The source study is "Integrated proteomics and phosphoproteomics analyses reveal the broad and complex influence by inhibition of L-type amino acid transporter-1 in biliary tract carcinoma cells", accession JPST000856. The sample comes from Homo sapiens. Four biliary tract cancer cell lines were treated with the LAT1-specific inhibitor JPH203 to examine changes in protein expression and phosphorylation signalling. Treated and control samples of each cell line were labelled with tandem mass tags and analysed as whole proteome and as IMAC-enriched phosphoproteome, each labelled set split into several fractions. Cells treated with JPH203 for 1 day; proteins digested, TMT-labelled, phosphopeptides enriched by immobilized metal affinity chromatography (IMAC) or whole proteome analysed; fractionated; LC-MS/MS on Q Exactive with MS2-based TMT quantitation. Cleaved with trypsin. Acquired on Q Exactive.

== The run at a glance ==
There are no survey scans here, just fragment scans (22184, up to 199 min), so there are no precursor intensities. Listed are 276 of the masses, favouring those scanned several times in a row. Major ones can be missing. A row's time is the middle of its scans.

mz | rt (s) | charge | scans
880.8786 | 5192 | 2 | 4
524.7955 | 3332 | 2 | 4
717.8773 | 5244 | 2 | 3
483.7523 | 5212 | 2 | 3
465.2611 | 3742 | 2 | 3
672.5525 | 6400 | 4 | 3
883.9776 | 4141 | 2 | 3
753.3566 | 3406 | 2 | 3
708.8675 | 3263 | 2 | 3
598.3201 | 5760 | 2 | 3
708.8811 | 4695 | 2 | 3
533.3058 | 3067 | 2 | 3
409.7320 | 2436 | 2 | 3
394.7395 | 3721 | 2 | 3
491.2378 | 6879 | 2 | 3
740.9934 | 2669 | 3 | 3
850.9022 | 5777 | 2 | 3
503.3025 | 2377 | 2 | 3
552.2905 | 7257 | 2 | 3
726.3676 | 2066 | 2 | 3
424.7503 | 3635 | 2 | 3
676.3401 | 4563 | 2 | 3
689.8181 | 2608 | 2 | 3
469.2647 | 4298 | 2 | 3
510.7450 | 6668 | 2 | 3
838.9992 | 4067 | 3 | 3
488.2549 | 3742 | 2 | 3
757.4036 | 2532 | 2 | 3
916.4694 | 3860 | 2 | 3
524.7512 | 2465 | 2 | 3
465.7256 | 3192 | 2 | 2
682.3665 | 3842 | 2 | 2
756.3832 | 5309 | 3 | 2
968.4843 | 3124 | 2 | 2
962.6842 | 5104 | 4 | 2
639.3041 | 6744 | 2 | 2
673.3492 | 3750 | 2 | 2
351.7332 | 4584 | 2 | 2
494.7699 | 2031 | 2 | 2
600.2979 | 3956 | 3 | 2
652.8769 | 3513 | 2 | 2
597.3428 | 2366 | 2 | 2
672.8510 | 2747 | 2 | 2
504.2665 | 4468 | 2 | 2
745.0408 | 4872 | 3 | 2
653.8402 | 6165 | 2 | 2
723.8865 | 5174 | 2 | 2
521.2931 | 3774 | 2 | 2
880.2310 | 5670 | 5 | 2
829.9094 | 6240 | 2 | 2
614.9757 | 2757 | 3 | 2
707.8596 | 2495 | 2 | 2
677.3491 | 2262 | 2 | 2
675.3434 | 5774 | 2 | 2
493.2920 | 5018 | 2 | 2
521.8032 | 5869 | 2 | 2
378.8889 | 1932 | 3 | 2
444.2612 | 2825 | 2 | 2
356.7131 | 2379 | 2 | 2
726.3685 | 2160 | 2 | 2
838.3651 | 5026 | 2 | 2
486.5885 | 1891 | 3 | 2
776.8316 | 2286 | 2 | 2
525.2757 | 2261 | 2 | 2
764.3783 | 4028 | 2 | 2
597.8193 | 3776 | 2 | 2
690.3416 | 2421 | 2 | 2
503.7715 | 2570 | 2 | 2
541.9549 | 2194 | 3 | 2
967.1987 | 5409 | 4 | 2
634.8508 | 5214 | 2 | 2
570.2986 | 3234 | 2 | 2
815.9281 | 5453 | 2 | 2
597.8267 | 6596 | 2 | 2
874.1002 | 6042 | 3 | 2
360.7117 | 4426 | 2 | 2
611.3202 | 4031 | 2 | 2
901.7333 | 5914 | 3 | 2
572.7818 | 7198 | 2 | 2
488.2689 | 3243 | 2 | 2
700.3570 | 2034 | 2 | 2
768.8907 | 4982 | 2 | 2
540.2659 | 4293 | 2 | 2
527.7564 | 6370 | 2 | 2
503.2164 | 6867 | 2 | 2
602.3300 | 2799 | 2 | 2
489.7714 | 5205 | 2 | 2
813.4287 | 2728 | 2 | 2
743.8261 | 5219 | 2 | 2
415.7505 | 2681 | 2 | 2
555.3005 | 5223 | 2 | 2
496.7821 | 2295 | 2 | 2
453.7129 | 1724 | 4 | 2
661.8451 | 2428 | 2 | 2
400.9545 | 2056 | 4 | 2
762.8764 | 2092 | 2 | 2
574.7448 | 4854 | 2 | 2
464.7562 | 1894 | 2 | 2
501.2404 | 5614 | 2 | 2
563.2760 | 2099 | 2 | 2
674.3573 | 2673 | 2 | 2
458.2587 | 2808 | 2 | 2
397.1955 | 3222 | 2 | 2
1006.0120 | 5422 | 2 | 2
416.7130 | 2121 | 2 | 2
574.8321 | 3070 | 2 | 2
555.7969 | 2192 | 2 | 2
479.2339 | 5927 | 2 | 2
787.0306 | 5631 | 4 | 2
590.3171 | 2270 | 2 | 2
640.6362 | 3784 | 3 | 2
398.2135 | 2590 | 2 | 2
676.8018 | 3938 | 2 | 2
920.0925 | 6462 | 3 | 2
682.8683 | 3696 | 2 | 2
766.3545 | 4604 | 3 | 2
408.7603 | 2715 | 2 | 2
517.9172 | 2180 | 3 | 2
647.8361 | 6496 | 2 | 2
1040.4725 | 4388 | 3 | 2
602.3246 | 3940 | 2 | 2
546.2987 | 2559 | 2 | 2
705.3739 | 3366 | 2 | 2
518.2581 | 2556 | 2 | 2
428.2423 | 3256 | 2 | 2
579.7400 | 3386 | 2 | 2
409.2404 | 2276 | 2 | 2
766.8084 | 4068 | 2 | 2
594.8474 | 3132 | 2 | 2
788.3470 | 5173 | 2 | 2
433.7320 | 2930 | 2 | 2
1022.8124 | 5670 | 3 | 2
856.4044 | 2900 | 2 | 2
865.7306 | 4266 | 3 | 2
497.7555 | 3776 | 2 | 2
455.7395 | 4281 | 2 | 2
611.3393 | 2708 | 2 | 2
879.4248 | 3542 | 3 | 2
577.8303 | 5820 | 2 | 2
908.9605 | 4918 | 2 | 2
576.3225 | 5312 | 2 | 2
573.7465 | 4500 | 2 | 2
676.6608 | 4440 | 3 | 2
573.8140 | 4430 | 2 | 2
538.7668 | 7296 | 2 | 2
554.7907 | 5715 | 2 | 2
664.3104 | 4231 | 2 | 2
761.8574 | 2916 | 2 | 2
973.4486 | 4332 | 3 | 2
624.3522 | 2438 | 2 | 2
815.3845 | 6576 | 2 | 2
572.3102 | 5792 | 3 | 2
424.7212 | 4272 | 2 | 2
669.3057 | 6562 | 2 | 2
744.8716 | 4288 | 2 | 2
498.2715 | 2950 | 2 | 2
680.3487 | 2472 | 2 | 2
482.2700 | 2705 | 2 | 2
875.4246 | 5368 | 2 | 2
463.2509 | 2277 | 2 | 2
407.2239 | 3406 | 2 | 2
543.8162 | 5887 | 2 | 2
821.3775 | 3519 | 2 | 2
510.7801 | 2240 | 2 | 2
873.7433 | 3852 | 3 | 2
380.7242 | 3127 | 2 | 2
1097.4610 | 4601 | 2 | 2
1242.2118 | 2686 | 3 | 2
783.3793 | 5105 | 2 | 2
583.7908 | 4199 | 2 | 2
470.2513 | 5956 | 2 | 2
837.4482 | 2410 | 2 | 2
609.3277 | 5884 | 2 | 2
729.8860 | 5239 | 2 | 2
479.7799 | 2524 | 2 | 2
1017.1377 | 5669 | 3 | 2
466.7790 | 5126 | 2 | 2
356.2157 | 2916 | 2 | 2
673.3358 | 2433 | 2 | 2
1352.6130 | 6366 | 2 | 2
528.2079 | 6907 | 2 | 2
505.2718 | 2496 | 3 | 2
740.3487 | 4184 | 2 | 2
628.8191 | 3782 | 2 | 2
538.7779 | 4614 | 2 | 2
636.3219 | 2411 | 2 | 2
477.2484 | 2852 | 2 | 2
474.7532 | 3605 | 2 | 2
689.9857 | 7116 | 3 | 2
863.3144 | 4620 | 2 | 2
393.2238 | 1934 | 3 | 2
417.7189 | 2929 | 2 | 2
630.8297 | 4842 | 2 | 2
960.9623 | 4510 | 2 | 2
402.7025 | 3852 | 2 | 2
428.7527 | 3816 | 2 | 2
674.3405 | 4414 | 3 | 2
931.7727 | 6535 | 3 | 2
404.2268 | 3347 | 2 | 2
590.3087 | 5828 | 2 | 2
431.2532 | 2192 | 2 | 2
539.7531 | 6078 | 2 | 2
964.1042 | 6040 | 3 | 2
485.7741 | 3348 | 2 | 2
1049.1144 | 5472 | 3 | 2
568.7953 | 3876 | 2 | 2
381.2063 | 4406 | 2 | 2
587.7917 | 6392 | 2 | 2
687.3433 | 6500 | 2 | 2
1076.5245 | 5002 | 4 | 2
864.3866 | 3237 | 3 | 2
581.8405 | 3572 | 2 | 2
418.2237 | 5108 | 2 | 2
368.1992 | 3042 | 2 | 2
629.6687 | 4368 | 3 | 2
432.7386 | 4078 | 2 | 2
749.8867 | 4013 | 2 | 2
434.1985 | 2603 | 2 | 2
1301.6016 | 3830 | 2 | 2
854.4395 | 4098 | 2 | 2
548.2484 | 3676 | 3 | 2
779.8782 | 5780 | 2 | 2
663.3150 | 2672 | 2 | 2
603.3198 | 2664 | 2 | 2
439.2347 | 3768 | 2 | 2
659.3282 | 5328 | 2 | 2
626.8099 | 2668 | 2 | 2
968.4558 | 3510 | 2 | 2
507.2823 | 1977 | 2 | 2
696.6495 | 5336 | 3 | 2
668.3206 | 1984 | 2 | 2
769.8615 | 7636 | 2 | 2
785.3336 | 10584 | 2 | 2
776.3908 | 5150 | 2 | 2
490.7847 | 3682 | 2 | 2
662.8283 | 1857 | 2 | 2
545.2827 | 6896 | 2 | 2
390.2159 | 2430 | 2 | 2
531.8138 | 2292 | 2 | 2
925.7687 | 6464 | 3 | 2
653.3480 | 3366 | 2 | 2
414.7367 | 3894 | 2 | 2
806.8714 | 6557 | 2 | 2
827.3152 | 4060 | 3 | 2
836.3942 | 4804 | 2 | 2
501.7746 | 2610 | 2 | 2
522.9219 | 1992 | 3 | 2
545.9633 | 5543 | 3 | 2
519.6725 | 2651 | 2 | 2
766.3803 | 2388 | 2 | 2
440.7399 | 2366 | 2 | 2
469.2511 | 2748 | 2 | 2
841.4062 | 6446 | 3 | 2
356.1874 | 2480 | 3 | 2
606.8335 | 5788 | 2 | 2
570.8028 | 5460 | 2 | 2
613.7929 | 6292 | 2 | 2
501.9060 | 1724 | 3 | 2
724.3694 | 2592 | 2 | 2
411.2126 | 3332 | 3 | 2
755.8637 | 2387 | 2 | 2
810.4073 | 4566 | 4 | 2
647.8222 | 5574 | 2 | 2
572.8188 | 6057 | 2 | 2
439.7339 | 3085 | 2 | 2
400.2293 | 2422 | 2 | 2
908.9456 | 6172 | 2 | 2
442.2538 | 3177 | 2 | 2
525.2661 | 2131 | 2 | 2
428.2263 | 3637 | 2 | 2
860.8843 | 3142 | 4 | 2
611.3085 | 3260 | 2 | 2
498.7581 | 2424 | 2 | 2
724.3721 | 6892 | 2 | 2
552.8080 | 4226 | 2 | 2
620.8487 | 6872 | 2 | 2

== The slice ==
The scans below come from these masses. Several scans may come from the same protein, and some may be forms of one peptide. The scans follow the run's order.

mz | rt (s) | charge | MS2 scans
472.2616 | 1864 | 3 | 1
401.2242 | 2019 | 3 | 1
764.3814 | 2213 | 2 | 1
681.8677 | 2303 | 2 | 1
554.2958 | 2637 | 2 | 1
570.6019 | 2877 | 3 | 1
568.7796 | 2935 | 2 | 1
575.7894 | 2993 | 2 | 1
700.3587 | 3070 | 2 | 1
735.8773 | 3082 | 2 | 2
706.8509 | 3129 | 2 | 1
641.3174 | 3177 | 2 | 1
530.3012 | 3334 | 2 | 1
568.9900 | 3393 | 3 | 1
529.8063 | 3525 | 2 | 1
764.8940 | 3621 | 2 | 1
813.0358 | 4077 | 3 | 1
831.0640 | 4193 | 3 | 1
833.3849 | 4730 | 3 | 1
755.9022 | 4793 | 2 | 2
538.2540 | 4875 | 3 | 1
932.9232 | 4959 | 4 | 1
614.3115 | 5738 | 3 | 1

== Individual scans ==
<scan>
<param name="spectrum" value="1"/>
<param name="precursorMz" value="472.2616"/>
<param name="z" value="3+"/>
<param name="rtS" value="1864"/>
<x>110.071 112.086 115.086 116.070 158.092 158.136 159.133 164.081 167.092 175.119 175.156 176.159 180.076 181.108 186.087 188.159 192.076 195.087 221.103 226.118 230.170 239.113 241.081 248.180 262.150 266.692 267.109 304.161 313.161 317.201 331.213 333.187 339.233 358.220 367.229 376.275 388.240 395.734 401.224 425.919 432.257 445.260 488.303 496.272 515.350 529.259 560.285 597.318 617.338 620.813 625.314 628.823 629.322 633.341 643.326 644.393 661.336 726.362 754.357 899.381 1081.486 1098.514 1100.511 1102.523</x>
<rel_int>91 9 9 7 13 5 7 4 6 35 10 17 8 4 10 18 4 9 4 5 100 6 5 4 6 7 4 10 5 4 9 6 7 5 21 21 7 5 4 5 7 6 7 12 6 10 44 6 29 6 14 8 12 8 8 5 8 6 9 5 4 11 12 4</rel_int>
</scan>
Sequences that fit:
1. (tmt)-HEEEERK(tmt) (0.98)
From: GRB10-interacting GYF protein 2 (GIGYF2, Q6Y7W6)
Fragment annotation:
230.170: intact tag
110.071: imm H
367.229: b(1)
376.275: y(1)
625.314: b(3)
496.272: b(2)
331.213: y(3)++
754.357: b(4)
112.086: imm R-NH3
339.233: a(1)
266.692: y(2)++
515.350: y(2)-NH3
597.318: a(3)
726.362: a(4)
644.393: y(3)-NH3
313.161: b(3)++
395.734: y(4)++
Likely co-fragmented peptide: (tmt)-SAGDTHGQVGTR, 3+, precursor 472.25. Ions: y(1) 175.119, y(3) 333.187, b(2) 388.240, y(4) 432.257, b(3) 445.260, b(4) 560.285, y(6) 617.338, b(5) 661.336

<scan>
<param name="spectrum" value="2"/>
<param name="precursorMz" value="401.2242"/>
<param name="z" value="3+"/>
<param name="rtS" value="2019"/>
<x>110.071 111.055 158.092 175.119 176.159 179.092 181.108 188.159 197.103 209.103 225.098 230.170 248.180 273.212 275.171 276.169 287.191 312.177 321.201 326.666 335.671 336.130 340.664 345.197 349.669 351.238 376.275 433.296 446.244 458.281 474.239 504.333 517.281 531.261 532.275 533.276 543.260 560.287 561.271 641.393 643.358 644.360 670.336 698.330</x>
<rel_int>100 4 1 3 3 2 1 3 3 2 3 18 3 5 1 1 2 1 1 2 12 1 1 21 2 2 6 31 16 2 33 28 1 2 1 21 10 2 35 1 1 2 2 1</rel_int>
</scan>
Sequences that fit:
1. (tmt)-DESHAGK(tmt) (0.99)
From: Protein FAM50A (FAM50A, Q14320) (or a close relative)
Fragment annotation:
110.071: imm H
561.271: b(3)
474.239: b(2)
433.296: y(2)
504.333: y(3)
533.276: a(3)
345.197: b(1)
230.170: intact tag
446.244: a(2)
543.260: b(3)-H2O
376.275: y(1)
197.103: int(SH-CO)
225.098: int(SH)
670.336: a(4)
209.103: int(HA)
349.669: b(4)++
698.330: b(4)
641.393: y(4)
181.108: int(HA-CO)
321.201: y(4)++
340.664: b(4)-H2O++

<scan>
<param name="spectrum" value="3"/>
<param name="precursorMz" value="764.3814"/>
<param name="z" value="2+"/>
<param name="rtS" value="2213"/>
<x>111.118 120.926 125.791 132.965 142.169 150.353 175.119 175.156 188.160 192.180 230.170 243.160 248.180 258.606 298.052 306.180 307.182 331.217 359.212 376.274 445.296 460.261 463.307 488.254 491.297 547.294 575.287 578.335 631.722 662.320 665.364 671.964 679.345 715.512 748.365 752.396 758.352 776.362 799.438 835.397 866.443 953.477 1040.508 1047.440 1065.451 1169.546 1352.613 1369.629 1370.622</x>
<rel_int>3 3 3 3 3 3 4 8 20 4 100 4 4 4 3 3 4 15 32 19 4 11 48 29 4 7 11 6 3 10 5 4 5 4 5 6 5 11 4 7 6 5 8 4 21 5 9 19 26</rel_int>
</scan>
Sequences that fit:
1. (tmt)-EESSNSSDSK(tmt) (0.99)
From: Ribosome quality control complex subunit NEMF (NEMF, O60524)
Fragment annotation:
230.170: intact tag
463.307: y(2)
359.212: b(1)
488.254: b(2)
1065.451: b(8)
376.274: y(1)
331.217: a(1)
575.287: b(3)
776.362: b(5)
460.261: a(2)
662.320: b(4)
1040.508: y(8)
547.294: a(3)
866.443: y(6)
578.335: y(3)
752.396: y(5)
1169.546: y(9)
748.365: a(5)
665.364: y(4)
953.477: y(7)
758.352: b(5)-H2O
1047.440: b(8)-H2O
445.296: y(2)-H2O

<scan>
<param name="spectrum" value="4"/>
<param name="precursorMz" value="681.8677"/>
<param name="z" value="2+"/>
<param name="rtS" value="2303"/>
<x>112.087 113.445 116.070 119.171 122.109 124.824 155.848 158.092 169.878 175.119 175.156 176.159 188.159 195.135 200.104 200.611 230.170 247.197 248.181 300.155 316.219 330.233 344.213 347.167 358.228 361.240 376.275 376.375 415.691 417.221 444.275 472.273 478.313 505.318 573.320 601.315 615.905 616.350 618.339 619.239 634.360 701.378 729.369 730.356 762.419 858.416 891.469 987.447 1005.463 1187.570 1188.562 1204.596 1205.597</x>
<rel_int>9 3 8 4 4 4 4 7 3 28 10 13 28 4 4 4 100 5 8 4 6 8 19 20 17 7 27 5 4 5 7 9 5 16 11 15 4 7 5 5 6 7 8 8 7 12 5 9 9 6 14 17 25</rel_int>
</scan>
Sequences that fit:
1. (tmt)-NQEQEEK(tmt) (0.99)
From: Kinesin-like protein KIF20B (KIF20B, Q96Q89)
Fragment annotation:
230.170: intact tag
376.275: y(1)
344.213: b(1)
505.318: y(2)
601.315: b(3)
858.416: b(5)
573.320: a(3)
472.273: b(2)
729.369: b(4)
444.275: a(2)
762.419: y(4)
701.378: a(4)
616.350: y(3)-H2O
316.219: a(1)
634.360: y(3)
891.469: y(5)

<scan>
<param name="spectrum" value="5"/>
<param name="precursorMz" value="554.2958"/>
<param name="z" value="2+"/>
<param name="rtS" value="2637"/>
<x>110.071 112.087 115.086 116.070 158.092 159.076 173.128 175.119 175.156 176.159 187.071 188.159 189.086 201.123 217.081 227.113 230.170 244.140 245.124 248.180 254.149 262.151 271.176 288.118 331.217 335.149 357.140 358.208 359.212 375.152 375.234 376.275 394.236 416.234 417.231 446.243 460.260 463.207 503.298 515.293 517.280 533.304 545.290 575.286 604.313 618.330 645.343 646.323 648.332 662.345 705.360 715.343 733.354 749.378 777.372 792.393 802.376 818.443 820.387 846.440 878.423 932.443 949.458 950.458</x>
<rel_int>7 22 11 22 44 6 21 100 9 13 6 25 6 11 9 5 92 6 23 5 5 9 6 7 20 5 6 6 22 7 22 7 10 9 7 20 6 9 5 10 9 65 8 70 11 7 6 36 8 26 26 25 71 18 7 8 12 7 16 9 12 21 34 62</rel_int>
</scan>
Sequences that fit:
1. (tmt)-ETDASLSR (0.95)
From: AP-1 complex subunit gamma-like 2 (AP1G2, O75843)
Fragment annotation:
175.119: y(1)
230.170: intact tag
733.354: b(5)
575.286: b(3)
533.304: y(5)
158.092: y(1)-NH3
646.323: b(4)
705.360: a(5)
715.343: b(5)-H2O
245.124: y(2)-NH3
112.087: imm R-NH3
375.234: y(3)
359.212: b(1)
173.128: int(SL-CO)
331.217: a(1)
749.378: y(7)
201.123: int(SL)
515.293: y(5)-H2O
846.440: b(6)
262.151: y(2)
217.081: int(TD)
545.290: p-H2O++
648.332: y(6)
818.443: a(6)
288.118: int(TDA)
375.152: int(TDAS)
618.330: a(4)
358.208: y(3)-NH3
189.086: int(TD-CO)
460.260: b(2)
187.071: int(DA)
244.140: y(2)-H2O
159.076: int(AS)

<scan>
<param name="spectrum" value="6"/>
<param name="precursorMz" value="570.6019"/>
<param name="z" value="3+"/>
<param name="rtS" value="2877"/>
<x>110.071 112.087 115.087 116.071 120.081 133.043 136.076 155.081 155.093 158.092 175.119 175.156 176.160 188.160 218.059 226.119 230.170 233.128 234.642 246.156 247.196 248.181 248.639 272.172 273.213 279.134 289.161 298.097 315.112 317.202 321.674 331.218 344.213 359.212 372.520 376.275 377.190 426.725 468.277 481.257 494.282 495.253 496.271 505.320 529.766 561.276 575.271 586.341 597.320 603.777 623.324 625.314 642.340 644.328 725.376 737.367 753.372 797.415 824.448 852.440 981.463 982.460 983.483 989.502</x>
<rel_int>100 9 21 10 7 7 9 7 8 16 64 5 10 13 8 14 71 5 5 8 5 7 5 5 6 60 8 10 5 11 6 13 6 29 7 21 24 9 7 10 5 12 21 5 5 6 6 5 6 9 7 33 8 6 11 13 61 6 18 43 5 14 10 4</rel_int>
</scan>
Sequences that fit:
1. (tmt)-EHEQVHC(cam)GPQPY (0.99)
From: Zinc finger protein Rlf (RLF, Q13129)
Fragment annotation:
110.071: imm H
230.170: intact tag
753.372: b(4)
279.134: y(2)
852.440: b(5)
625.314: b(3)
359.212: b(1)
377.190: b(4)++
496.271: b(2)
824.448: a(5)
226.119: int(PQ)
331.218: a(1)
495.253: b(6)++
725.376: a(4)
298.097: int(HC(cam))
136.076: imm Y
426.725: b(5)++
603.777: b(8)++
218.059: int(C(cam)G)
468.277: a(2)
155.081: int(GP)
133.043: imm C(cam)
597.320: a(3)
575.271: b(7)++
248.639: b(2)++
315.112: int(C(cam)GP)
989.502: b(6)

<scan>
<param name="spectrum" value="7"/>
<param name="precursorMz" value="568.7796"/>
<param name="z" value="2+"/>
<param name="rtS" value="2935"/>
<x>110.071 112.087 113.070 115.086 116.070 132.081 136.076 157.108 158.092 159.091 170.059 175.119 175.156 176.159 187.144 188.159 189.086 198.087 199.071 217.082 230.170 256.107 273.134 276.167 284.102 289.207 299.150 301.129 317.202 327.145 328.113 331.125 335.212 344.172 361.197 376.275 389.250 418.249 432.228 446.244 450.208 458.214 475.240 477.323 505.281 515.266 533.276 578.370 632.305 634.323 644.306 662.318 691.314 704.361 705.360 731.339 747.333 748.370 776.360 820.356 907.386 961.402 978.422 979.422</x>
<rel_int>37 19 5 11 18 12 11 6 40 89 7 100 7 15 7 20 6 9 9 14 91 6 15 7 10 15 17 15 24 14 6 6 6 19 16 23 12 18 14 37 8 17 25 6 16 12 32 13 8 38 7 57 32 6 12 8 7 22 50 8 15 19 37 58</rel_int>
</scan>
Sequences that fit:
1. (tmt)-SESENWR (0.99)
From: GRB10-interacting GYF protein 2 (GIGYF2, Q6Y7W6)
Fragment annotation:
175.119: y(1)
230.170: intact tag
159.091: imm W
662.318: b(4)
776.360: b(5)
158.092: y(1)-NH3
634.323: a(4)
446.244: b(2)
533.276: b(3)
691.314: y(5)
475.240: y(3)
317.202: b(1)
748.370: a(5)
344.172: y(2)-NH3
112.087: imm R-NH3
418.249: a(2)
458.214: y(3)-NH3
505.281: a(3)
361.197: y(2)
301.129: int(NW)
273.134: int(NW-CO)
289.207: a(1)
217.082: int(ES)
515.266: b(3)-H2O
199.071: int(ES-H2O)
820.356: y(6)
644.306: b(4)-H2O
157.108: y(1)-H2O
189.086: int(ES-CO)
331.125: int(SEN)

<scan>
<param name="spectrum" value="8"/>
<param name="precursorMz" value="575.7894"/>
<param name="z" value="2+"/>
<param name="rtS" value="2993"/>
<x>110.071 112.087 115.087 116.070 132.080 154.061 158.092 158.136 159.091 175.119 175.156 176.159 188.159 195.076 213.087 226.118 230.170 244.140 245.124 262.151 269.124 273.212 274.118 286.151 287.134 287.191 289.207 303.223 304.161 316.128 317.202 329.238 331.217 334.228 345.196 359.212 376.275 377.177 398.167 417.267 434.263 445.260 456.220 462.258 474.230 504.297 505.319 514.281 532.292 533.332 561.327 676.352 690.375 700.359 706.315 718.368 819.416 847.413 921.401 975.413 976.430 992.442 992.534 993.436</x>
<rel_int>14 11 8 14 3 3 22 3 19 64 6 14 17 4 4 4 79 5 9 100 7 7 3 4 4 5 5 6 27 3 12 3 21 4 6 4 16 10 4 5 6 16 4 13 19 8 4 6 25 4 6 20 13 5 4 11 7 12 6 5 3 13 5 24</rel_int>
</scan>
Sequences that fit:
1. (tmt)-SQSWEER (0.99)
From: GRB10-interacting GYF protein 2 (GIGYF2, Q6Y7W6)
Fragment annotation:
230.170: intact tag
175.119: y(1)
304.161: y(2)
532.292: b(3)
158.092: y(1)-NH3
159.091: imm W
445.260: b(2)
690.375: a(4)
317.202: b(1)
847.413: b(5)
718.368: b(4)
112.087: imm R-NH3
504.297: a(3)
819.416: a(5)
514.281: b(3)-H2O
289.207: a(1)
417.267: a(2)
700.359: b(4)-H2O
286.151: y(2)-H2O
706.315: y(5)
287.134: y(2)-NH3

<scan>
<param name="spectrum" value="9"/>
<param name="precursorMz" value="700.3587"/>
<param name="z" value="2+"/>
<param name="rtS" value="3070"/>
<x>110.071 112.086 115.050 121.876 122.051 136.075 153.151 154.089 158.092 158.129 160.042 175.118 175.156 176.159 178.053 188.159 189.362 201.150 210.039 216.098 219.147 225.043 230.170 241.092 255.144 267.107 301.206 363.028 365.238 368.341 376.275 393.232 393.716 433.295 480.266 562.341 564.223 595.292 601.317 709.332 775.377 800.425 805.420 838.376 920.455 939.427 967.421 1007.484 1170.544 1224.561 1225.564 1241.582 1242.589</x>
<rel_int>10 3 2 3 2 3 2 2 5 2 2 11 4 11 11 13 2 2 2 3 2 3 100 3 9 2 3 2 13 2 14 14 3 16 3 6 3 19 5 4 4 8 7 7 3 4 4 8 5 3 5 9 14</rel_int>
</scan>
Sequences that fit:
1. (tmt)-YSDNEEGK(tmt) (0.99)
From: Lamina-associated polypeptide 2, isoform alpha (TMPO, P42166)
Fragment annotation:
230.170: intact tag
595.292: b(3)
433.295: y(2)
376.275: y(1)
393.232: b(1)
365.238: a(1)
1007.484: y(7)
805.420: y(5)
838.376: b(5)
562.341: y(3)
967.421: b(6)
709.332: b(4)
939.427: a(6)
920.455: y(6)
136.075: imm Y
480.266: b(2)

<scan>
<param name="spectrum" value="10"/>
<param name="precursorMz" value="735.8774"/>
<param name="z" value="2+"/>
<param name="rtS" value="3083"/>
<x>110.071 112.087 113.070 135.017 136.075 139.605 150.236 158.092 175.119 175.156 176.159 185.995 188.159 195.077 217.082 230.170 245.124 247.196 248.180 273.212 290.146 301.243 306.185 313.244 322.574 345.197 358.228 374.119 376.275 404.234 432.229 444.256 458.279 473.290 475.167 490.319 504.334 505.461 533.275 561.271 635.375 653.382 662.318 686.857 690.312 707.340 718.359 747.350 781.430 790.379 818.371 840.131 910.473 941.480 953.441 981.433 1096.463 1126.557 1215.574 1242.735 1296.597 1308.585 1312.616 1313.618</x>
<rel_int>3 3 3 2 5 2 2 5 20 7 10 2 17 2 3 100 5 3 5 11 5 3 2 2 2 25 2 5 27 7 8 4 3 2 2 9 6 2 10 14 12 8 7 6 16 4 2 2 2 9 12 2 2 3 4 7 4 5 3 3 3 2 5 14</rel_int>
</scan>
Sequences that fit:
1. (tmt)-N(deam)SEEQYNK(tmt) (0.99)
From: Exosome RNA helicase MTR4 (MTREX, P42285)
Fragment annotation:
230.170: intact tag
376.275: y(1)
345.197: b(1)
690.312: b(4)
561.271: b(3)
818.371: b(5)
635.375: y(3)-H2O
533.275: a(3)
490.319: y(2)
790.379: a(5)
432.229: b(2)
653.382: y(3)
404.234: a(2)
981.433: b(6)
662.318: a(4)
1126.557: y(7)
136.075: imm Y
953.441: a(6)
473.290: y(2)-NH3
910.473: y(5)

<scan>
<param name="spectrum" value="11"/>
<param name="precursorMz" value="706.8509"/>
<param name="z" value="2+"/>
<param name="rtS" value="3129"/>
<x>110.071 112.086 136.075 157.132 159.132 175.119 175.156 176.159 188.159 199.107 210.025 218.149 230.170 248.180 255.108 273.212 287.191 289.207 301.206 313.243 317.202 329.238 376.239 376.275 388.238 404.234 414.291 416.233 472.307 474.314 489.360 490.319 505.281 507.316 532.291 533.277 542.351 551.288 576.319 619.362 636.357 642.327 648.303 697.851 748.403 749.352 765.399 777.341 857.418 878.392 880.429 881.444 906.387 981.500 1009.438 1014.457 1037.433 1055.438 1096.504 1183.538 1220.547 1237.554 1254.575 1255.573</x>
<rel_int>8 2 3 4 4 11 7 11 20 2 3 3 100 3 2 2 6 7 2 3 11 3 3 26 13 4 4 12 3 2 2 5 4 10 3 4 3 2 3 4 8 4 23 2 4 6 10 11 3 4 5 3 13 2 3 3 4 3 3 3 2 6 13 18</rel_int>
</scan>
Sequences that fit:
1. (tmt)-SSEDEEMK(tmt) (0.99)
From: Zinc finger protein Rlf (RLF, Q13129)
Fragment annotation:
230.170: intact tag
376.275: y(1)
648.303: b(4)
906.387: b(6)
317.202: b(1)
777.341: b(5)
507.316: y(2)
765.399: y(4)
636.357: y(3)
289.207: a(1)
749.352: a(5)
880.429: y(5)
533.277: b(3)
505.281: a(3)
878.392: a(6)
404.234: b(2)
1037.433: b(7)
376.239: a(2)
1009.438: a(7)
1096.504: y(7)
697.851: p-H2O++

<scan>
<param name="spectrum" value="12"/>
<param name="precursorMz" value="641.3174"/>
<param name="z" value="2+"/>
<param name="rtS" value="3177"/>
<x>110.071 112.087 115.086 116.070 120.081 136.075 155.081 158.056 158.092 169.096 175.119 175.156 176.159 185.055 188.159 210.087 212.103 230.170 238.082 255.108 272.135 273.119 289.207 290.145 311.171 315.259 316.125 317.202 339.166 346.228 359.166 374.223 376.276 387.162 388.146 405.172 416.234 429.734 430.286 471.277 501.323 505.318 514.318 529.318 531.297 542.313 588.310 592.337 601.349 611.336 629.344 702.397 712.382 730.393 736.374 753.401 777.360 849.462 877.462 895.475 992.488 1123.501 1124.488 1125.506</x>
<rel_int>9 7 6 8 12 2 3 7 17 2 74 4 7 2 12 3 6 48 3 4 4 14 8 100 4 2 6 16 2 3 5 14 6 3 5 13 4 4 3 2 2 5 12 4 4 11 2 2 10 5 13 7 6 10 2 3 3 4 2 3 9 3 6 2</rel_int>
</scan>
Sequences that fit: none found

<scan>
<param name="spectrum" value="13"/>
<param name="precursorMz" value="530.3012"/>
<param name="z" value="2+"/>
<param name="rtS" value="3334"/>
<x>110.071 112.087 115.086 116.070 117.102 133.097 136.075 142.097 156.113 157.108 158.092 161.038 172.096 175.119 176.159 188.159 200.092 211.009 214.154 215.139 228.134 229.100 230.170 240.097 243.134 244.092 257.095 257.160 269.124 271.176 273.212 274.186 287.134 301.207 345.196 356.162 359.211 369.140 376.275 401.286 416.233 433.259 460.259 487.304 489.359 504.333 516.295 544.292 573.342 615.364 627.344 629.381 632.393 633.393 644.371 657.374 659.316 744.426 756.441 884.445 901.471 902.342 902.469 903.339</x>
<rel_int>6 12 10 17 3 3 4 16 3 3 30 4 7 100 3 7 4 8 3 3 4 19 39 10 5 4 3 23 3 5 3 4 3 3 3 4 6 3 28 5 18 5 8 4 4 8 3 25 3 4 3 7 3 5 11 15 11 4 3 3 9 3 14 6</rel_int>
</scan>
Sequences that fit:
1. (tmt)-ADQLVER (0.80)
2. none of these (0.20)
From: Dystonin (DST, Q03001), if the peptide is right
Fragment annotation:
175.119: y(1)
230.170: intact tag
158.092: y(1)-NH3
544.292: b(3)
416.233: b(2)
657.374: b(4)
112.087: imm R-NH3
644.371: y(5)
629.381: a(4)
273.212: a(1)
516.295: a(3)
301.207: b(1)
157.108: y(1)-H2O
287.134: y(2)-NH3
756.441: b(5)
627.344: y(5)-NH3

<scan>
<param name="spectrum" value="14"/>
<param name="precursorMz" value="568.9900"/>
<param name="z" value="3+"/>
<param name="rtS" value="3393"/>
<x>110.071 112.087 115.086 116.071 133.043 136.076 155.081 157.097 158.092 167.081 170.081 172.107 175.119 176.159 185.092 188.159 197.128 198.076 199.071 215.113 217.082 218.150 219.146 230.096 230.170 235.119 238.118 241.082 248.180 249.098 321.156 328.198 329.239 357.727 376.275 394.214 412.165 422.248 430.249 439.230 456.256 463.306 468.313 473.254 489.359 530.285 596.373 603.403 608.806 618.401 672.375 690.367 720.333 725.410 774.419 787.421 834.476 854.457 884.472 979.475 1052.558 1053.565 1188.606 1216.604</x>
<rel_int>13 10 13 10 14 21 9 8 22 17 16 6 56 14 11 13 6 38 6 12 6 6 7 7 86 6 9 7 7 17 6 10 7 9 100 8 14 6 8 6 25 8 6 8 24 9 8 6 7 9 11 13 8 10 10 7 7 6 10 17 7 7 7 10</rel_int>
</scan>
Sequences that fit:
1. (tmt)-ENTDLREEIK(tmt) (0.40)
2. none of these (0.60)
From: Centrosomal P4.1-associated protein (CPAP, Q9HC77), if the peptide is right
Fragment annotation:
376.275: y(1)
230.170: intact tag
489.359: y(2)
112.087: imm R-NH3
1216.604: b(8)
618.401: y(3)
473.254: b(2)
608.806: b(8)++
1188.606: a(8)

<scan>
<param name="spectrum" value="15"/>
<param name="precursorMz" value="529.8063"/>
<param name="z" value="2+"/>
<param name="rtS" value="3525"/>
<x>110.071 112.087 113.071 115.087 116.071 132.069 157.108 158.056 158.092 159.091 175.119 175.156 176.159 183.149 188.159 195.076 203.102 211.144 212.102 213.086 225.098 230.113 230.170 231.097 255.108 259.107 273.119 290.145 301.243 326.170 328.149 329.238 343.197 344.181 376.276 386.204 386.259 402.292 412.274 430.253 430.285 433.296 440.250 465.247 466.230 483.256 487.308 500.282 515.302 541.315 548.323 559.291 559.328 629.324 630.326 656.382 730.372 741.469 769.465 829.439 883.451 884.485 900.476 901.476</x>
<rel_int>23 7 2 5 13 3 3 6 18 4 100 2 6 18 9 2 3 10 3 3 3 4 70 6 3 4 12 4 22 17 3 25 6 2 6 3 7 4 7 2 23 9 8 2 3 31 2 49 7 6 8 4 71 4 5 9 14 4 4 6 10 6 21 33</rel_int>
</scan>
Sequences that fit:
1. (tmt)-VTEPLDR (0.99)
From: Cadherin-1 (CDH1, P12830)
Fragment annotation:
175.119: y(1)
559.328: b(3)
230.170: intact tag
500.282: y(4)
483.256: y(4)-NH3
329.238: b(1)
430.285: b(2)
301.243: a(1)
183.149: int(PL-CO)
158.092: y(1)-NH3
326.170: int(PLD)
730.372: y(6)
273.119: y(2)-NH3
211.144: int(PL)
656.382: b(4)
412.274: b(2)-H2O
112.087: imm R-NH3
884.485: b(6)
541.315: b(3)-H2O
231.097: int(TE)
290.145: y(2)
769.465: b(5)
402.292: a(2)
629.324: y(5)
741.469: a(5)
386.204: y(3)-NH3
328.149: int(TEP)
213.086: int(TE-H2O)
157.108: y(1)-H2O
203.102: int(TE-CO)

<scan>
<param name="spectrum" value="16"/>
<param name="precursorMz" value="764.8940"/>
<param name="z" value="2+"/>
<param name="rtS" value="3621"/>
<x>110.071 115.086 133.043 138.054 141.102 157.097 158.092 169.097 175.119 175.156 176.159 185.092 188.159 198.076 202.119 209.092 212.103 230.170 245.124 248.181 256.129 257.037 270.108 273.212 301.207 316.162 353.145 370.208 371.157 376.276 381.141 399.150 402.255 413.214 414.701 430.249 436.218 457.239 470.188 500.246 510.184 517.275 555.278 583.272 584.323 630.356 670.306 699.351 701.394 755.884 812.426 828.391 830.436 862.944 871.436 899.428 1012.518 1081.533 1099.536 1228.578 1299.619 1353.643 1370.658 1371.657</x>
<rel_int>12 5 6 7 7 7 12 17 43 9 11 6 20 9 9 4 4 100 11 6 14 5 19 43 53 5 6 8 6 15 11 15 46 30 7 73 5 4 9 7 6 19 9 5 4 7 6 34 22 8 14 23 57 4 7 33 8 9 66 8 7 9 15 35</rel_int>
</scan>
Sequences that fit:
1. (tmt)-AEPGDEALSPASR (0.99)
From: 3'-5' exoribonuclease HELZ2 (HELZ2, Q9BYK8)
Fragment annotation:
230.170: intact tag
430.249: b(2)
1099.536: b(9)
830.436: y(8)
301.207: b(1)
402.255: a(2)
273.212: a(1)
175.119: y(1)
699.351: b(5)
899.428: b(7)
413.214: y(4)-NH3
828.391: b(6)
701.394: y(7)
270.108: int(PGD)
517.275: y(5)
169.097: int(PA)
399.150: int(EPGD)
812.426: y(8)-H2O
256.129: int(SPA)
158.092: y(1)-NH3
245.124: y(2)-NH3
1081.533: b(9)-H2O
470.188: int(PGDEA)
755.884: p-H2O++
1012.518: b(8)
1228.578: y(12)
500.246: y(5)-NH3
630.356: y(6)
871.436: a(7)
141.102: int(PA-CO)
157.097: int(SP-CO)
185.092: int(SP)
316.162: y(3)-NH3
583.272: int(PGDEAL)
584.323: b(4)

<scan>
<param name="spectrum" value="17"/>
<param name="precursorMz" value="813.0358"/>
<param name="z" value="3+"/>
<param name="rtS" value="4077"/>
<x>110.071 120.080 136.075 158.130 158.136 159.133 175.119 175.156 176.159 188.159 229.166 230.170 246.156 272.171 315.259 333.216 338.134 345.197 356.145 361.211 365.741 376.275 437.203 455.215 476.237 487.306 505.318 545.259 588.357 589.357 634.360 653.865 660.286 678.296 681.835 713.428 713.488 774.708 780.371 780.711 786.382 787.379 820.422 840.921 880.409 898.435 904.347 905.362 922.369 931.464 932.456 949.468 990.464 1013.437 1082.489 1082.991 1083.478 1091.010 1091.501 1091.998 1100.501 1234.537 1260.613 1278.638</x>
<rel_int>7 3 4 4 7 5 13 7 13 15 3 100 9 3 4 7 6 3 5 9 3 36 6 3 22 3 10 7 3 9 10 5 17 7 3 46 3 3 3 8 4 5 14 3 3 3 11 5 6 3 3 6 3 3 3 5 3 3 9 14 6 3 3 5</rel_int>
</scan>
Sequences that fit:
1. (tmt)-MDS(ph)DEDEK(tmt)EGEEEK(tmt) (0.99)
From: Protein IWS1 homolog (IWS1, Q96ST2)
Fragment annotation:
230.170: intact tag
376.275: y(1)
476.237: b(2)
660.286: b(4)-H3PO4
820.422: y(5)
904.347: b(6)-H3PO4
634.360: y(3)
505.318: y(2)
361.211: b(1)
333.216: a(1)
545.259: b(3)-H3PO4
949.468: y(6)
653.865: y(7)++
931.464: y(6)-H2O
487.306: y(2)-H2O
780.371: p-H3PO4+++

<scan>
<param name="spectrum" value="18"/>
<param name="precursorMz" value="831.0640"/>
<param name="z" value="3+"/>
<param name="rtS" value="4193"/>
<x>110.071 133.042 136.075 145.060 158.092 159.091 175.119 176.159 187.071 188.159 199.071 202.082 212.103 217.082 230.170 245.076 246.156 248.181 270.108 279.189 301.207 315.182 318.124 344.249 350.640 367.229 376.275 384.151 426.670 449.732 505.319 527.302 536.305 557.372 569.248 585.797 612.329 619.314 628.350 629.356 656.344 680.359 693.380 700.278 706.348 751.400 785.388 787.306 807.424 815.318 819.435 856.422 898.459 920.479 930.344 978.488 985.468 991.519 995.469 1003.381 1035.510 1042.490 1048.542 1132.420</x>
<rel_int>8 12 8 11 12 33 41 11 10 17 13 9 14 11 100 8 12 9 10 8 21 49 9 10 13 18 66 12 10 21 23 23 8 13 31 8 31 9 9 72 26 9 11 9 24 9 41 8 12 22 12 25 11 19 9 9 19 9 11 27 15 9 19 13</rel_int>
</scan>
Sequences that fit:
1. (tmt)-APEEEAEGESGGAGATLSSAQSAR (0.99)
From: Isoform 1 of PHD finger protein 1 (PHF1, O43189-2)
Fragment annotation:
230.170: intact tag
785.388: b(5)
175.119: y(1)
656.344: b(4)
856.422: b(6)
706.348: y(7)
527.302: b(3)
301.207: b(1)
985.468: b(7)
920.479: y(9)
1048.542: y(11)
819.435: y(8)
158.092: y(1)-NH3
246.156: y(2)
628.350: a(4)
991.519: y(10)
619.314: y(6)
202.082: int(SGG)
1042.490: b(8)

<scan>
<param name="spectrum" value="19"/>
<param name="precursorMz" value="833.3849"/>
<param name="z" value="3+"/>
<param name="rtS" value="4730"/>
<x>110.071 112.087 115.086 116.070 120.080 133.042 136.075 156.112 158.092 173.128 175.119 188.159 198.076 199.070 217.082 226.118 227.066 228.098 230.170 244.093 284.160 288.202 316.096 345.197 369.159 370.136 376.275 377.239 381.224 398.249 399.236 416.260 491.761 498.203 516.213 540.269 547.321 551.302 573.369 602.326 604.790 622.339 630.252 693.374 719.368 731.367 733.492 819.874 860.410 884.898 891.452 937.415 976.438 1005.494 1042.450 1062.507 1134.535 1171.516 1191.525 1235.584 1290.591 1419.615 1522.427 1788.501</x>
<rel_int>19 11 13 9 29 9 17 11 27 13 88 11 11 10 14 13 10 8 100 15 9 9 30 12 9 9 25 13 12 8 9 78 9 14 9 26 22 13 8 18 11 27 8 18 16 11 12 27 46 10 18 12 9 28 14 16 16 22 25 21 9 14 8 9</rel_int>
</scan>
Sequences that fit:
1. (tmt)-FSSAARDDEVSEDEEADQLR (0.99)
From: Peroxisomal leader peptide-processing protease (TYSND1, Q2T9J0)
Fragment annotation:
230.170: intact tag
175.119: y(1)
416.260: y(3)
860.410: y(7)
120.080: imm F
622.339: b(4)
158.092: y(1)-NH3
819.874: b(13)++
540.269: b(8)++
602.326: y(5)
693.374: b(5)
1062.507: b(8)-NH3
244.093: int(DQ)
1419.615: y(12)
217.082: int(SE)
377.239: b(1)
551.302: b(3)
731.367: y(6)
112.087: imm R-NH3
604.790: b(9)++
199.070: int(SE-H2O)
288.202: y(2)
399.236: y(3)-NH3
398.249: y(3)-H2O

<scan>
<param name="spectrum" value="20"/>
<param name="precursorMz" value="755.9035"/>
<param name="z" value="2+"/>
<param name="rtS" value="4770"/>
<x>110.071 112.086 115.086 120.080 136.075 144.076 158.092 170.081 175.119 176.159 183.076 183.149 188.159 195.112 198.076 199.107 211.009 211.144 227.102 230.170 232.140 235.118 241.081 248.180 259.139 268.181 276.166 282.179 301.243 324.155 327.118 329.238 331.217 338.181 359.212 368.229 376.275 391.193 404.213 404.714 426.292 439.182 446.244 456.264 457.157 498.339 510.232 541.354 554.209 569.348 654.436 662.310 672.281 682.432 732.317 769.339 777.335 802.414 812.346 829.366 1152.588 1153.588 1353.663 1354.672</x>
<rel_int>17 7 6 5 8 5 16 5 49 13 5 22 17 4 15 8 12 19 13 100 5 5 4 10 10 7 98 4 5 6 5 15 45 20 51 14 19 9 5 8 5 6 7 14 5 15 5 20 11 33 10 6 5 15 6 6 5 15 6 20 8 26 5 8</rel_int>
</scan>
Sequences that fit:
1. (tmt)-EPLLPPEDDTR (0.99)
From: Cadherin-1 (CDH1, P12830)
Fragment annotation:
230.170: intact tag
276.166: y(2)
359.212: b(1)
175.119: y(1)
331.217: a(1)
569.348: b(3)
183.149: int(PL-CO)
541.354: a(3)
829.366: y(7)
211.144: int(PL)
158.092: y(1)-NH3
682.432: b(4)
456.264: b(2)
227.102: int(PE)
554.209: int(PPEDD)
259.139: y(2)-NH3
654.436: a(4)
391.193: y(3)
199.107: int(PE-CO)
1152.588: y(10)
112.086: imm R-NH3
439.182: int(PPED)
812.346: y(7)-NH3
324.155: int(PPE)
732.317: y(6)
457.157: int(PEDD)
195.112: int(PP)

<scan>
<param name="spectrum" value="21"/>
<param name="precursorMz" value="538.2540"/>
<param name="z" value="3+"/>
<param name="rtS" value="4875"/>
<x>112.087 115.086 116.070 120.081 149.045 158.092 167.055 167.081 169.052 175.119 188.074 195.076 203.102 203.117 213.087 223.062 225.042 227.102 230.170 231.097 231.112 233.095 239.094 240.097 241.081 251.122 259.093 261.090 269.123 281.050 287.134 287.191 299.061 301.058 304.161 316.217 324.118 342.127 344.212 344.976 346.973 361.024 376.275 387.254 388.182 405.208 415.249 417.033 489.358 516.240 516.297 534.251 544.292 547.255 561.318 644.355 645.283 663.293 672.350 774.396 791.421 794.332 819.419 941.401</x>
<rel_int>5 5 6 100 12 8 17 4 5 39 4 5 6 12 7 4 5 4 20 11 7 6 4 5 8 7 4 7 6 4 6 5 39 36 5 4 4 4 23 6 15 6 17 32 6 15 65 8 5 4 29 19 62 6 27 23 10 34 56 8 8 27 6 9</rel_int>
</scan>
Sequences that fit:
1. (tmt)-GGAEQFMEETER (0.99)
From: T-complex protein 1 subunit eta (CCT7, Q99832)
Fragment annotation:
120.081: imm F
415.249: b(3)
544.292: b(4)
672.350: b(5)
175.119: y(1)
663.293: y(5)
387.254: a(3)
516.297: a(4)
794.332: y(6)
644.355: a(5)
344.212: b(2)
230.170: intact tag
534.251: y(4)
405.208: y(3)
231.097: int(ET)
645.283: y(5)-H2O
941.401: y(7)
158.092: y(1)-NH3
791.421: a(6)
241.081: int(EE-H2O)
213.087: int(ET-H2O)
261.090: int(ME)
203.102: int(ET-CO)
819.419: b(6)
233.095: int(ME-CO)
388.182: y(3)-NH3
287.134: y(2)-NH3
304.161: y(2)
287.191: b(1)
112.087: imm R-NH3
259.093: int(EE)
316.217: a(2)
516.240: y(4)-H2O

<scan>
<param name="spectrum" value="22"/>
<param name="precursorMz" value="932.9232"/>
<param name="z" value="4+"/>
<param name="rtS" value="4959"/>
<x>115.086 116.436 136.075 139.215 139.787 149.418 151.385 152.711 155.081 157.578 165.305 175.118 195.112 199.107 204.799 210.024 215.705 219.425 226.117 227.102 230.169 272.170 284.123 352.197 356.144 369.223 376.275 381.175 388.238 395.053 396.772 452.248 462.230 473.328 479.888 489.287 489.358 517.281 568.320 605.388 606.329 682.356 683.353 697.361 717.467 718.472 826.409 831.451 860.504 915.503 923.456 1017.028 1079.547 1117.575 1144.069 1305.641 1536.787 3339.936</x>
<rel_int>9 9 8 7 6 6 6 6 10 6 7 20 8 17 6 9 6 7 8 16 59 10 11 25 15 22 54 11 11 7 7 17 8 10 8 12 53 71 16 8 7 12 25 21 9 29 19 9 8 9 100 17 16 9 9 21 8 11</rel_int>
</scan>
Sequences that fit:
1. (tmt)-GTEPS(ph)PGGT(ph)PQPSRPVS(ph)PAGPPEGVPEEAQPPR (0.55)
2. (tmt)-GTEPS(ph)PGGTPQPS(ph)RPVS(ph)PAGPPEGVPEEAQPPR (0.15)
3. (tmt)-GTEPS(ph)PGGT(ph)PQPS(ph)RPVSPAGPPEGVPEEAQPPR (0.15)
4. none of these (0.15)
From: B-cell CLL/lymphoma 7 protein family member C (BCL7C, Q8WUZ0)
Fragment annotation, assuming the first:
923.456: y(8)
517.281: b(3)
230.169: intact tag
352.197: y(3)-NH3
683.353: b(5)-H3PO4
369.223: y(3)
1305.641: y(12)
697.361: y(6)
175.118: y(1)
826.409: y(7)
199.107: int(EP-CO)
227.102: int(EP)
568.320: y(5)
1079.547: y(10)
356.144: int(PEE)
489.287: a(3)
284.123: int(PEG)
381.175: int(GPPE)
388.238: b(2)
272.170: y(2)
155.081: int(PG)
195.112: int(PP)
462.230: y(8)++
226.117: int(PQ)

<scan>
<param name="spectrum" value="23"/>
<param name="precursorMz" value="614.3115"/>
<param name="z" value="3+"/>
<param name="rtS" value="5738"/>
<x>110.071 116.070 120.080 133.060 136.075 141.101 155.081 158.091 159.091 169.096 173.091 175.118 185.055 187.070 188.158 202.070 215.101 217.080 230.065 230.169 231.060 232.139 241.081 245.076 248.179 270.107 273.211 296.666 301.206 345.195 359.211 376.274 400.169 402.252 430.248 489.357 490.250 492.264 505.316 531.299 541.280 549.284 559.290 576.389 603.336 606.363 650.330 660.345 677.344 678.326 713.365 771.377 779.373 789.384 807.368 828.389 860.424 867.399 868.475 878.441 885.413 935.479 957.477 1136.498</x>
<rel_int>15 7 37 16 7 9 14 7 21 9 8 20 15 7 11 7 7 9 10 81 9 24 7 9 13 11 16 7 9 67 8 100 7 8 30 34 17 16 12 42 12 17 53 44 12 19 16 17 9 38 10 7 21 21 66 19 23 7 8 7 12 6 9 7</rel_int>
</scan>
Sequences that fit:
1. (tmt)-N(deam)FGEEVDDESLK(tmt) (0.99)
From: Polyadenylate-binding protein 4 (PABPC4, Q13310)
Fragment annotation:
376.274: y(1)
230.169: intact tag
345.195: b(1)
807.368: b(5)
576.389: y(3)
678.326: b(4)
120.080: imm F
489.357: y(2)
779.373: a(5)
549.284: b(3)
492.264: b(2)
650.330: a(4)
1136.498: b(8)
935.479: y(6)

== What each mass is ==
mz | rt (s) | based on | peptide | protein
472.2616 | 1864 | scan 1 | (tmt)-HEEEERK(tmt) | GIGYF2
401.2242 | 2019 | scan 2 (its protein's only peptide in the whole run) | (tmt)-DESHAGK(tmt) | FAM50A (or a close relative) (rests on one peptide)
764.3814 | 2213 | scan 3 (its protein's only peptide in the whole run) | (tmt)-EESSNSSDSK(tmt) | NEMF (rests on one peptide)
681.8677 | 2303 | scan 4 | (tmt)-NQEQEEK(tmt) | KIF20B
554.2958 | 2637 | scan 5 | (tmt)-ETDASLSR | AP1G2
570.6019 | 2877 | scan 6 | (tmt)-EHEQVHC(cam)GPQPY | RLF
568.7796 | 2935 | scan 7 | (tmt)-SESENWR | GIGYF2
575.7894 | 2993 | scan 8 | (tmt)-SQSWEER | GIGYF2
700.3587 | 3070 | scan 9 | (tmt)-YSDNEEGK(tmt) | TMPO
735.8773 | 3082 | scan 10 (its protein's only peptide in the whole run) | (tmt)-N(deam)SEEQYNK(tmt) | MTREX (rests on one peptide)
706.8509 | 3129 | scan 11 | (tmt)-SSEDEEMK(tmt) | RLF
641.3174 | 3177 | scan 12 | no label | -
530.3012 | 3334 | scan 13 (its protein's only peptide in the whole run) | (tmt)-ADQLVER (uncertain) | DST, if the peptide is right (rests on one peptide)
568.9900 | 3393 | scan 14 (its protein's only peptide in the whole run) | (tmt)-ENTDLREEIK(tmt) (only a guess) | CPAP, if the peptide is right (rests on one peptide)
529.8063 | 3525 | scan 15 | (tmt)-VTEPLDR | CDH1
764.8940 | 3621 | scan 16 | (tmt)-AEPGDEALSPASR | HELZ2
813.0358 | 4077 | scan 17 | (tmt)-MDS(ph)DEDEK(tmt)EGEEEK(tmt) | IWS1
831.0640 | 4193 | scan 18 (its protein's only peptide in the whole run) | (tmt)-APEEEAEGESGGAGATLSSAQSAR | PHF1 (rests on one peptide)
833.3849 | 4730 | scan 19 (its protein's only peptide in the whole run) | (tmt)-FSSAARDDEVSEDEEADQLR | TYSND1 (rests on one peptide)
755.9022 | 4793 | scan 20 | (tmt)-EPLLPPEDDTR | CDH1
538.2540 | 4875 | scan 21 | (tmt)-GGAEQFMEETER | CCT7
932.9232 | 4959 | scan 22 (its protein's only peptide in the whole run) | (tmt)-GTEPS(ph)PGGT(ph)PQPSRPVS(ph)PAGPPEGVPEEAQPPR (site uncertain) | BCL7C (rests on one peptide)
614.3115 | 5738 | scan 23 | (tmt)-N(deam)FGEEVDDESLK(tmt) | PABPC4

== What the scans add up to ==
- Scans 1, 7 and 8: 3 peptides of GRB10-interacting GYF protein 2 (GIGYF2, Q6Y7W6). These scans cover residues 158-164, 199-205 and 877-883 of its 1299 residues.
- Scans 6 and 11: 2 peptides of Zinc finger protein Rlf (RLF, Q13129). These scans cover residues 384-391 and 731-742 of its 1914 residues.
- Scans 15 and 20: 2 peptides of Cadherin-1 (CDH1, P12830). These scans cover residues 216-222 and 739-749 of its 882 residues.